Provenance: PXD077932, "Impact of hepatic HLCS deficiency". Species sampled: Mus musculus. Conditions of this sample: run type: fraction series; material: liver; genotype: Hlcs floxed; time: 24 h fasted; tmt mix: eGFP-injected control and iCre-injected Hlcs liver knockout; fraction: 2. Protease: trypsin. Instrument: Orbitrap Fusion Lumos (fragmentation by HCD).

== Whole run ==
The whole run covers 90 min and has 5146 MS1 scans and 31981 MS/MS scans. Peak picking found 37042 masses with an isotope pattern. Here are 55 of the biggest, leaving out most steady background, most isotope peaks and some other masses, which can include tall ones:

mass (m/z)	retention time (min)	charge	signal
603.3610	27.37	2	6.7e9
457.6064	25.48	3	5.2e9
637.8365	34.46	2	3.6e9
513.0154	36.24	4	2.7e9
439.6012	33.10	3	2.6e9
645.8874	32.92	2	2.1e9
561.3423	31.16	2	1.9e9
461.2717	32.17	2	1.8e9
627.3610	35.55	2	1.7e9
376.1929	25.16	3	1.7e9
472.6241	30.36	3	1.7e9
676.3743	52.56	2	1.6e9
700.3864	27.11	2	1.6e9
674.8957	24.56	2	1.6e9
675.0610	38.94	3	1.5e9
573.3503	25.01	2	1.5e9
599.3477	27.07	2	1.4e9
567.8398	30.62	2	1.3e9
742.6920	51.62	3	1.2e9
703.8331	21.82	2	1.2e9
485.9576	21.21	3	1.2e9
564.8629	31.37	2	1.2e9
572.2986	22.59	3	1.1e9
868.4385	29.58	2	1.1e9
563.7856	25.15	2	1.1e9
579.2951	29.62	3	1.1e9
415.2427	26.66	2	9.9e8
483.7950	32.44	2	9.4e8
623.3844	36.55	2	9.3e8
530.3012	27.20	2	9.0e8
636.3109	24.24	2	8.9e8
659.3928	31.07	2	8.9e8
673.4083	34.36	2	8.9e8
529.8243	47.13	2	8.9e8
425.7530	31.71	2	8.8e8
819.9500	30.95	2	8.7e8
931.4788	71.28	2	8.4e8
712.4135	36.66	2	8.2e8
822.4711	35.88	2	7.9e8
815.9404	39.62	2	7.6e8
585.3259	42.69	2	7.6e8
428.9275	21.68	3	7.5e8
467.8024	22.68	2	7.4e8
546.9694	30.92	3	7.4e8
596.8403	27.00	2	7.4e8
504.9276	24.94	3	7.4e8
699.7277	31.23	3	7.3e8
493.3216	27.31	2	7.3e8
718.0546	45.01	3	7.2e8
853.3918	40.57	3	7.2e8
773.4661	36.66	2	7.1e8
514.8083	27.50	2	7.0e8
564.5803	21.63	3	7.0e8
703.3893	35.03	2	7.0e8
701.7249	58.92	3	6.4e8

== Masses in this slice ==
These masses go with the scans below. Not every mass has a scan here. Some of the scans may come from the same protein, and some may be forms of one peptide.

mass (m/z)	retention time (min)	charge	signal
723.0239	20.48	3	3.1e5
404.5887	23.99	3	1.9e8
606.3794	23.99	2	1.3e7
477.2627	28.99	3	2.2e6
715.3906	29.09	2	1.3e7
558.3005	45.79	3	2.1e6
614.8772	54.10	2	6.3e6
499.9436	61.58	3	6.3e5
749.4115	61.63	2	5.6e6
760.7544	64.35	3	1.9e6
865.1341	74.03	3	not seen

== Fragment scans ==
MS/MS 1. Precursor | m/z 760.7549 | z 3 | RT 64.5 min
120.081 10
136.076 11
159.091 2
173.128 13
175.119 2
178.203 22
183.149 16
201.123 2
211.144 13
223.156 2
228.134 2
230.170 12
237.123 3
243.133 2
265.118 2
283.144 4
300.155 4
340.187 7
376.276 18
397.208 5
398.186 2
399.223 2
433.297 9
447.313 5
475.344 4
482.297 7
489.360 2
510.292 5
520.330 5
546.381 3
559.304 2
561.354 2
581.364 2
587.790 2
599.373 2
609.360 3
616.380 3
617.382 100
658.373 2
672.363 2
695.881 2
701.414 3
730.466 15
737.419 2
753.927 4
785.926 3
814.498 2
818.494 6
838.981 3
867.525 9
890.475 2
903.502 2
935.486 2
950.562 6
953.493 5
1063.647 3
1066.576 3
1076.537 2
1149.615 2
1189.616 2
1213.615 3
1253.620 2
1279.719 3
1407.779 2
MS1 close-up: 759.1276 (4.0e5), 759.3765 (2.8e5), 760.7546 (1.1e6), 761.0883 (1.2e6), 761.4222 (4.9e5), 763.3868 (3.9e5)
What each peak is: 376.28 y1 +K[+229.1629], 433.30 y2 +G, 520.33 y3 +S, 617.38 y4 +P, 730.47 y5 +L, 867.53 y6 +H, 672.36 y10++, 785.93 y12++ +VQ, 201.12 b2 +SI, 599.37 y4-H2O, 950.56 y7-CH4SO, 1063.65 y8-CH4SO, 1279.72 y10-CH4SO, 1407.78 y11-CH4SO, 753.93 y12-CH4SO++, 173.13 a2, 183.15 internal IP-CO, 211.14 internal IP, 228.13 internal VQ, 243.13 internal LE, 300.16 internal LEG, 340.19 internal PLE, 397.21 internal PLEG, 398.19 internal LM[+15.9949]H, 399.22 internal EGLV, 510.29 internal PLEGL, 609.36 internal PLEGLV, 230.17 whole tag
Possible peptides:
  SIPLEGLVQSELM[+15.9949]HLPSGK[+229.1629] - 0.99
Protein: Phenylalanine--tRNA ligase alpha subunit (Farsa, Q8C0C7)

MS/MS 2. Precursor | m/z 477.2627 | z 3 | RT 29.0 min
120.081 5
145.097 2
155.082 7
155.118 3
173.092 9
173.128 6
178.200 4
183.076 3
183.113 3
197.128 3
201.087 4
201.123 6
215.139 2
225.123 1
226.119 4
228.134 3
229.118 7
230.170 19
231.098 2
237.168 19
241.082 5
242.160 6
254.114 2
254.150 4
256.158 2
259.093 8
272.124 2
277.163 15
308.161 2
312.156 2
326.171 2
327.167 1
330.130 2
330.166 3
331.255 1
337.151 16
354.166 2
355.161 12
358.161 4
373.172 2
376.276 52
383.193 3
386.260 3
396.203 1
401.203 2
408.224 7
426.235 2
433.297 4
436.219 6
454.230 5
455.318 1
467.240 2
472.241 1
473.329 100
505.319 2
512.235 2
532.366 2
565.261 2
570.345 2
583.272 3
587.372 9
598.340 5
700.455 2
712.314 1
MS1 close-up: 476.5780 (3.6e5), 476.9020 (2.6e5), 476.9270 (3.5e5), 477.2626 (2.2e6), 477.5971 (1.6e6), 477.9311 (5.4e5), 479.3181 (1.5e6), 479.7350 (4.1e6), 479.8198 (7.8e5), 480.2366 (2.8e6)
What each peak is: 376.28 y1 +K[+229.1629], 473.33 y2 +P, 237.17 y2++, 587.37 y3 +N, 700.46 y4 +L, 201.09 b2 +EA, 272.12 b3 +A, 373.17 b4 +T, 472.24 b5 +V, 455.32 y2-H2O, 570.35 y3-NH3, 183.08 b2-H2O, 254.11 b3-H2O, 355.16 b4-H2O, 454.23 b5-H2O, 583.27 b6-H2O, 712.31 b7-H2O, 173.09 a2, 173.13 internal TV-CO, 183.11 internal TV-H2O, 201.12 internal TV, 228.13 internal LN, 229.12 internal VE, 231.10 internal EE-CO, 241.08 internal EE-H2O, 259.09 internal EE, 312.16 internal TVE-H2O, 330.17 internal TVE, 358.16 internal VEE, 401.20 internal ATVE, 230.17 whole tag
Possible peptides:
  EAATVEELNPK[+229.1629] - 0.99
Protein: Nucleosome assembly protein 1-like 4 (Nap1l4, Q78ZA7)

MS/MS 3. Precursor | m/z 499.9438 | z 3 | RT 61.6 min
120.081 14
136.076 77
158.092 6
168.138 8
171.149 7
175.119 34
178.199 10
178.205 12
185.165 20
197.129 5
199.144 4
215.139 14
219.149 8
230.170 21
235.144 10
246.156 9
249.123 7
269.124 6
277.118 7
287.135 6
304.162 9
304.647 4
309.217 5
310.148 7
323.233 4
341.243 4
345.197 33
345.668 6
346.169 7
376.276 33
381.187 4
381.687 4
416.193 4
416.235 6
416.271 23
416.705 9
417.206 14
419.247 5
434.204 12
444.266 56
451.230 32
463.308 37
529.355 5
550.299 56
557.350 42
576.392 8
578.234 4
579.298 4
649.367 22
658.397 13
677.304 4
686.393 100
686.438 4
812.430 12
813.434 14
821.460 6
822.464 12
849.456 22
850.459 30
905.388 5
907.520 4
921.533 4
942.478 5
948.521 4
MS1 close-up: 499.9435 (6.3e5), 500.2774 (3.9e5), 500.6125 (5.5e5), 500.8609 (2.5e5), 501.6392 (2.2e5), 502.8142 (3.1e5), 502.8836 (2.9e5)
What each peak is: 175.12 y1 +R, 304.16 y2 +E, 451.23 y3 +F, 550.30 y4 +V, 649.37 y5 +V, 812.43 y6 +Y, 345.20 b1 +[+229.1629]-D, 444.27 b2 +V, 557.35 b3 +L, 686.39 b4 +E, 849.46 b5 +Y, 948.52 b6 +V, 158.09 y1-NH3, 287.14 y2-NH3, 434.20 y3-NH3, 416.27 a2, 529.36 a3, 658.40 a4, 821.46 a5, 171.15 internal VV-CO, 199.14 internal VV, 249.12 internal FE-CO, 277.12 internal FE, 120.08 imm F, 136.08 imm Y, 230.17 whole tag
Possible peptides:
  [+229.1629]-DVLEYVVFER - 0.99
Protein: Large ribosomal subunit protein mL45 (Mrpl45, Q9D0Q7)

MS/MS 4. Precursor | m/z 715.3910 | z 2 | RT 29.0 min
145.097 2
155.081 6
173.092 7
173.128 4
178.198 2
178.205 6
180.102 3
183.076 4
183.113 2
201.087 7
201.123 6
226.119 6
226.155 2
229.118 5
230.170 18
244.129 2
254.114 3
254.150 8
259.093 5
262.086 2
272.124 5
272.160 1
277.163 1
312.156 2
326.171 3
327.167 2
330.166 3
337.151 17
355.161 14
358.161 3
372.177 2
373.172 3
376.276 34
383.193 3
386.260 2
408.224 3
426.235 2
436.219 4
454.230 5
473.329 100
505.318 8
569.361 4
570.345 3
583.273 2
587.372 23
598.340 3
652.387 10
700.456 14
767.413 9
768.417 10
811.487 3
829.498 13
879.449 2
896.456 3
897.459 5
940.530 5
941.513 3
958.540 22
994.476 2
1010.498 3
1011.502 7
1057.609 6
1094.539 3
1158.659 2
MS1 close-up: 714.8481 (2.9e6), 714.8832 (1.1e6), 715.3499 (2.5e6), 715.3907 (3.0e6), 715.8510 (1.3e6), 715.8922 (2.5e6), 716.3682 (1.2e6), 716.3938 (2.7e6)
The same neutral mass as scan 2, in a different charge state and at about the same time. The peaks in common include that scan's b2, b3, b4, y1, y2, y3 and y4.
What each peak is: 376.28 y1 +K[+229.1629], 473.33 y2 +P, 587.37 y3 +N, 700.46 y4 +L, 829.50 y5 +E, 958.54 y6 +E, 1057.61 y7 +V, 1158.66 y8 +T, 201.09 b2 +EA, 272.12 b3 +A, 373.17 b4 +T, 569.36 y3-H2O, 570.35 y3-NH3, 811.49 y5-H2O, 940.53 y6-H2O, 941.51 y6-NH3, 183.08 b2-H2O, 254.11 b3-H2O, 355.16 b4-H2O, 454.23 b5-H2O, 583.27 b6-H2O, 173.09 a2, 244.13 a3, 173.13 internal TV-CO, 183.11 internal TV-H2O, 201.12 internal TV, 229.12 internal VE, 254.15 internal ATV-H2O, 259.09 internal EE, 272.16 internal ATV, 312.16 internal TVE-H2O, 330.17 internal TVE, 358.16 internal VEE, 372.18 internal EEL, 230.17 whole tag
Possible peptides:
  EAATVEELNPK[+229.1629] - 0.99
Protein: Nucleosome assembly protein 1-like 4 (Nap1l4, Q78ZA7)

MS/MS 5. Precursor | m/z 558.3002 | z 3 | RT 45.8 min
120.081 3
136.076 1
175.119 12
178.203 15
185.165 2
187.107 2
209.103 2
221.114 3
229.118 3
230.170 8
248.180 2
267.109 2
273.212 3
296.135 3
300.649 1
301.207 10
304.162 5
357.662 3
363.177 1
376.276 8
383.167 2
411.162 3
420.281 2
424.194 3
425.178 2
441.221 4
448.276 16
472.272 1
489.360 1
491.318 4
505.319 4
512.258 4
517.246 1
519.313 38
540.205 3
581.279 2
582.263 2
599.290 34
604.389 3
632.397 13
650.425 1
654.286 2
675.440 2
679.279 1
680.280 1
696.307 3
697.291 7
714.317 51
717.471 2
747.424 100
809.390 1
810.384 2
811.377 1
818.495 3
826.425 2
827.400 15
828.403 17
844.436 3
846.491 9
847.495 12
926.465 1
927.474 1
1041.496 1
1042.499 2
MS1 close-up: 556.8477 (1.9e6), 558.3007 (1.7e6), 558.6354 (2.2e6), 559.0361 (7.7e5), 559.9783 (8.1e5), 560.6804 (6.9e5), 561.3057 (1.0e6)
What each peak is: 175.12 y1 +R, 304.16 y2 +E, 441.22 y3 +H, 221.11 y3++, 512.26 y4 +A, 599.29 y5 +S, 714.32 y6 +N[+0.9840], 357.66 y6++, 827.40 y7 +I, 926.47 y8 +V, 1041.50 y9 +D, 301.21 b1 +[+229.1629]-A, 448.28 b2 +F, 519.31 b3 +A, 632.40 b4 +L, 747.42 b5 +D, 846.49 b6 +V, 424.19 y3-NH3, 581.28 y5-H2O, 582.26 y5-NH3, 696.31 y6-H2O, 697.29 y6-NH3, 809.39 y7-H2O, 273.21 a1, 420.28 a2, 491.32 a3, 818.50 a6, 209.10 internal AH, 229.12 internal LD, 267.11 internal HE, 296.14 internal SAH, 411.16 internal N[+0.9840]SAH, 425.18 internal SAHE, 120.08 imm F, 230.17 whole tag, 927.47 y8 iso1
Possible peptides:
  [+229.1629]-AFALDVIN[+0.9840]SAHER - 0.99
Protein: Inorganic pyrophosphatase 2, mitochondrial (Ppa2, Q91VM9)

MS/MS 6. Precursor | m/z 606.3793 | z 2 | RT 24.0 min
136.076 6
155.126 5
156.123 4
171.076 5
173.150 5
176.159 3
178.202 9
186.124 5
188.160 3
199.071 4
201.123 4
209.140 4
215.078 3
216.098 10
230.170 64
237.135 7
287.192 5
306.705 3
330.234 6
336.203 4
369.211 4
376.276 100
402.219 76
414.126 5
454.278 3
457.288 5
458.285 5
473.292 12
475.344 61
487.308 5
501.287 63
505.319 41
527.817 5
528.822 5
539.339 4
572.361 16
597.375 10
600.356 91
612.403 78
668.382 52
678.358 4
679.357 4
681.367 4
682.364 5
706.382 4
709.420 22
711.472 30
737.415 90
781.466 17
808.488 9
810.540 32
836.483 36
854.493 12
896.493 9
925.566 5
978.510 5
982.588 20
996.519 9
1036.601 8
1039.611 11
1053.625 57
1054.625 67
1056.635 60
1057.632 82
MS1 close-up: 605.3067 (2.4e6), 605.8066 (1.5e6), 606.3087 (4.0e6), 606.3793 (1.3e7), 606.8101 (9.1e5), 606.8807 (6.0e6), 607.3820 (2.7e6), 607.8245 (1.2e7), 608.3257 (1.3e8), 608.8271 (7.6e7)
What each peak is: 376.28 y1 +K[+229.1629], 475.34 y2 +V, 612.40 y3 +H, 711.47 y4 +V, 810.54 y5 +V, 925.57 y6 +D, 287.19 b1 +[+229.1629]-G, 402.22 b2 +D, 501.29 b3 +V, 600.36 b4 +V, 737.42 b5 +H, 369.21 b5++, 836.48 b6 +V, 454.28 y6-H2O++, 473.29 a3, 572.36 a4, 709.42 a5, 808.49 a6, 597.38 precursor-H2O++, 209.14 internal VH-CO, 237.14 internal VH, 336.20 internal VVH, 230.17 whole tag
Possible peptides:
  [+229.1629]-GDVVHVK[+229.1629] - 0.99
Protein: Inorganic pyrophosphatase 2, mitochondrial (Ppa2, Q91VM9)

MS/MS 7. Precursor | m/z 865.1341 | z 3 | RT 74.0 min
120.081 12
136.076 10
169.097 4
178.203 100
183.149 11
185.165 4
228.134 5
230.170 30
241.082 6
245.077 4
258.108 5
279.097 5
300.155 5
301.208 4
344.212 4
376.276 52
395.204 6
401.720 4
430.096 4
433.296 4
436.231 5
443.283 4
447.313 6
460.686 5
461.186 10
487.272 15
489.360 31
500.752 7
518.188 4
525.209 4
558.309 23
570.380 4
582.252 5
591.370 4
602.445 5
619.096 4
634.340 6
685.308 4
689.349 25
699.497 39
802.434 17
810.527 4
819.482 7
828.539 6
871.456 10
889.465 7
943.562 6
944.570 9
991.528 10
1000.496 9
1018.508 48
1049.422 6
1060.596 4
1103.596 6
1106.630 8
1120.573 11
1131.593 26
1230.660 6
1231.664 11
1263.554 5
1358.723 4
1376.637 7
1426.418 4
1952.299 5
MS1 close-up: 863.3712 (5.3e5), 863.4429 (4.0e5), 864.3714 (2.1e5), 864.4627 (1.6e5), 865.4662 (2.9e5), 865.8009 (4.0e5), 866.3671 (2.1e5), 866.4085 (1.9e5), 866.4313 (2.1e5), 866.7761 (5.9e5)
What each peak is: 376.28 y1 +K[+229.1629], 489.36 y2 +L, 602.45 y3 +I, 699.50 y4 +P, 828.54 y5 +E, 943.56 y6 +D, 1106.63 y7 +Y, 344.21 b1 +[+229.1629]-N, 443.28 b2 +V, 558.31 b3 +D, 689.35 b4 +M, 802.43 b5 +L, 889.47 b6 +S, 1018.51 b7 +E, 1131.59 b8 +L, 1230.66 b9 +V, 1358.72 b10 +Q, 810.53 y5-H2O, 871.46 b6-H2O, 1000.50 b7-H2O, 1103.60 a8, 228.13 internal VQ, 245.08 internal DE, 258.11 internal QE, 279.10 internal YD, 136.08 imm Y, 230.17 whole tag
Possible peptides:
  [+229.1629]-NVDMLSELVQEYDEPILK[+229.1629] - 0.99
Protein: Nucleosome assembly protein 1-like 4 (Nap1l4, Q78ZA7)

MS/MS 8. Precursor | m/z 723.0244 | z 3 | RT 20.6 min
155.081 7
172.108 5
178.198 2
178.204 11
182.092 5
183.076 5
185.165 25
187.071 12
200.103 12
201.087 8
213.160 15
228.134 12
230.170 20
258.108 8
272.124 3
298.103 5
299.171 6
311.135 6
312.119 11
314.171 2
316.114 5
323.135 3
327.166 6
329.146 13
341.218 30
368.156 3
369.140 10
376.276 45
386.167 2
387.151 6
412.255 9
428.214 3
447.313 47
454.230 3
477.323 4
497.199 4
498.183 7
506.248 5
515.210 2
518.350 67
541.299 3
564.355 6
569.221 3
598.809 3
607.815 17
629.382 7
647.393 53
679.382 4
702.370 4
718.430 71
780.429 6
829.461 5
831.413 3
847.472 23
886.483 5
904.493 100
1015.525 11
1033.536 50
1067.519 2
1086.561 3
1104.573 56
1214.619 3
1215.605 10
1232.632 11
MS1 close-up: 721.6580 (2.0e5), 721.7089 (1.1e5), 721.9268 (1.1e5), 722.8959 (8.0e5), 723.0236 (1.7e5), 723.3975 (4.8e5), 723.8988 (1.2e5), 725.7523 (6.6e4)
What each peak is: 376.28 y1 +K[+229.1629], 477.32 y2 +T, 564.36 y3 +S, 679.38 y4 +D, 780.43 y5 +T, 506.25 b2 +[+229.1629]-EM[+15.9949], 702.37 b4 +PV, 831.41 b5 +E, 1067.52 b8-CH4SO, 230.17 whole tag
Possible peptides:
  [+229.1629]-EM[+15.9949]PVEGQDQQTDSTK[+229.1629] - 0.90
Protein: RAS protein activator like 2 (Rasal2, E9PW37)

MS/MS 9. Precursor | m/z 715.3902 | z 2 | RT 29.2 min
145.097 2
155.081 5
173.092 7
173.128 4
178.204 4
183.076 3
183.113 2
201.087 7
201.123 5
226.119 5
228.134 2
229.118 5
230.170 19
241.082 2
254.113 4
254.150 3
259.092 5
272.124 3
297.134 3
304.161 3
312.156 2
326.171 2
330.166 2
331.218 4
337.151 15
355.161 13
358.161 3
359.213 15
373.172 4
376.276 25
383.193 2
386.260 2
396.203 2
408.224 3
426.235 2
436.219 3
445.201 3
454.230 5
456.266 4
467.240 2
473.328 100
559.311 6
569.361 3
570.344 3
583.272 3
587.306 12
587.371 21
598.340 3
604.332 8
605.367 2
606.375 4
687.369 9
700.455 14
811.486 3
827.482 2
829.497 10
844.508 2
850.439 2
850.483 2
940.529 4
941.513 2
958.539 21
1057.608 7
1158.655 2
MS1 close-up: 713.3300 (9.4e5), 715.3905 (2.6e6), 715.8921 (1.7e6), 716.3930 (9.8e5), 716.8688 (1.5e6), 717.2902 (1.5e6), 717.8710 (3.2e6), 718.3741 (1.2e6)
The same neutral mass as scan 2, in a different charge state and at about the same time. Recurring here: that scan's b2, b3, b4, y1, y2, y3 and y4.
What each peak is: 376.28 y1 +K[+229.1629], 473.33 y2 +P, 587.37 y3 +N, 700.46 y4 +L, 829.50 y5 +E, 958.54 y6 +E, 1057.61 y7 +V, 1158.66 y8 +T, 201.09 b2 +EA, 272.12 b3 +A, 373.17 b4 +T, 569.36 y3-H2O, 570.34 y3-NH3, 811.49 y5-H2O, 940.53 y6-H2O, 941.51 y6-NH3, 183.08 b2-H2O, 254.11 b3-H2O, 355.16 b4-H2O, 454.23 b5-H2O, 583.27 b6-H2O, 173.09 a2, 173.13 internal TV-CO, 183.11 internal TV-H2O, 201.12 internal TV, 228.13 internal LN, 229.12 internal VE, 241.08 internal EE-H2O, 259.09 internal EE, 312.16 internal TVE-H2O, 330.17 internal TVE, 358.16 internal VEE, 230.17 whole tag
Possible peptides:
  EAATVEELNPK[+229.1629] - 0.99
Protein: Nucleosome assembly protein 1-like 4 (Nap1l4, Q78ZA7)

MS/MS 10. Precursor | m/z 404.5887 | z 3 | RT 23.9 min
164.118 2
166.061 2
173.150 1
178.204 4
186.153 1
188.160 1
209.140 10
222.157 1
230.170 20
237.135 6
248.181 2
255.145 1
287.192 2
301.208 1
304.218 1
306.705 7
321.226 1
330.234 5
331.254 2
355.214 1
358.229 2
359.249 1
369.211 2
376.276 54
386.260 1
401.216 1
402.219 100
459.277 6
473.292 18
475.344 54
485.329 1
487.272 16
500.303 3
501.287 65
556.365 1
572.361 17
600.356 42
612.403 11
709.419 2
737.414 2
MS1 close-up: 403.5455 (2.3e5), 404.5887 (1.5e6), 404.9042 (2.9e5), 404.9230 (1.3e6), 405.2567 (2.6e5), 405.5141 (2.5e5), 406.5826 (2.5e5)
The same neutral mass as scan 6, in a different charge state and at about the same time. The peaks in common include that scan's b2, b3, b4, b5, b5++, y1, y2 and y3.
What each peak is: 376.28 y1 +K[+229.1629], 475.34 y2 +V, 612.40 y3 +H, 306.71 y3++, 287.19 b1 +[+229.1629]-G, 402.22 b2 +D, 501.29 b3 +V, 600.36 b4 +V, 737.41 b5 +H, 369.21 b5++, 359.25 y1-NH3, 473.29 a3, 572.36 a4, 709.42 a5, 209.14 internal VH-CO, 237.14 internal VH, 230.17 whole tag
Possible peptides:
  [+229.1629]-GDVVHVK[+229.1629] - 0.95
Protein: Inorganic pyrophosphatase 2, mitochondrial (Ppa2, Q91VM9)

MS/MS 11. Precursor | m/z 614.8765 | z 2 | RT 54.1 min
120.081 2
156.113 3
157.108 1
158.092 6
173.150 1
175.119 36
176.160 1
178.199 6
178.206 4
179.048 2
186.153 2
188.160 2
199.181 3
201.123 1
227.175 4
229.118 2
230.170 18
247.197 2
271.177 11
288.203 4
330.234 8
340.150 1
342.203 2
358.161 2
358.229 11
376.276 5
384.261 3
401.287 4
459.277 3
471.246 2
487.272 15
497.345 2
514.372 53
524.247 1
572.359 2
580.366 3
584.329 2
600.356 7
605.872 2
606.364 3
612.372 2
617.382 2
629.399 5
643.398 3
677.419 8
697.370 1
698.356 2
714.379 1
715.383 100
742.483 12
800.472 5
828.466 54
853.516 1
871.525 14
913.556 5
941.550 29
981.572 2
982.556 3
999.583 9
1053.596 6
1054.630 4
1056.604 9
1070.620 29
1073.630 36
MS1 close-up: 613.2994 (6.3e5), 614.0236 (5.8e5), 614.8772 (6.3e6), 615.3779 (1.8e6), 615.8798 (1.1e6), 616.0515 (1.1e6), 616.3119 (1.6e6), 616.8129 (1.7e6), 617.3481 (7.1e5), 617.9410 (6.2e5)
What each peak is: 175.12 y1 +R, 288.20 y2 +L, 401.29 y3 +L, 514.37 y4 +L, 629.40 y5 +D, 742.48 y6 +L, 871.53 y7 +E, 358.23 b1 +[+229.1629]-Q, 487.27 b2 +E, 600.36 b3 +L, 715.38 b4 +D, 828.47 b5 +L, 941.55 b6 +L, 1054.63 b7 +L, 157.11 y1-H2O, 158.09 y1-NH3, 271.18 y2-NH3, 384.26 y3-NH3, 497.35 y4-NH3, 612.37 y5-NH3, 853.52 y7-H2O, 697.37 b4-H2O, 698.36 b4-NH3, 330.23 a1, 459.28 a2, 572.36 a3, 800.47 a5, 913.56 a6, 605.87 precursor-H2O++, 606.36 precursor-NH3++, 199.18 internal LL-CO, 201.12 internal LD-CO, 227.18 internal LL, 229.12 internal LD, 340.15 internal ELD-H2O, 342.20 internal LDL, 358.16 internal ELD, 471.25 internal ELDL, 230.17 whole tag
Possible peptides:
  [+229.1629]-QELDLLLR - 0.90
  [+229.1629]-QELDLILR - 0.10
The sequence fits with Ile and with Leu.
Protein: Alpha-N-acetylglucosaminidase (Naglu, O88325)

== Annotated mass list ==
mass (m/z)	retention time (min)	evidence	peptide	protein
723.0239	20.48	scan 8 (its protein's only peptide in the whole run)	[+229.1629]-EM[+15.9949]PVEGQDQQTDSTK[+229.1629]	Rasal2 (rests on one peptide)
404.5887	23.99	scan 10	[+229.1629]-GDVVHVK[+229.1629]	Ppa2
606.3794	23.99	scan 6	[+229.1629]-GDVVHVK[+229.1629]	Ppa2
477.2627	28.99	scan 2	EAATVEELNPK[+229.1629]	Nap1l4
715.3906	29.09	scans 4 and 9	EAATVEELNPK[+229.1629]	Nap1l4
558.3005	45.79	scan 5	[+229.1629]-AFALDVIN[+0.9840]SAHER	Ppa2
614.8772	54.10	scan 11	[+229.1629]-QELDLLLR	Naglu
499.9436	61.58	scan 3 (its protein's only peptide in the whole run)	[+229.1629]-DVLEYVVFER	Mrpl45 (rests on one peptide)
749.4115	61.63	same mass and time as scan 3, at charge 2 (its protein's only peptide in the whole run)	[+229.1629]-DVLEYVVFER	Mrpl45 (rests on one peptide)
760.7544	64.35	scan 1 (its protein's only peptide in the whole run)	SIPLEGLVQSELM[+15.9949]HLPSGK[+229.1629]	Farsa (rests on one peptide)
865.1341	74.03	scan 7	[+229.1629]-NVDMLSELVQEYDEPILK[+229.1629]	Nap1l4

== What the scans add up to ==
- Scans 2, 4, 7 and 9: 2 peptides of Nucleosome assembly protein 1-like 4 (Nap1l4, Q78ZA7). These scans cover residues 147-157 and 169-186 of its 375 residues.
- Scans 5, 6 and 10: 2 peptides of Inorganic pyrophosphatase 2, mitochondrial (Ppa2, Q91VM9). These scans cover residues 176-182 and 257-269 of its 330 residues.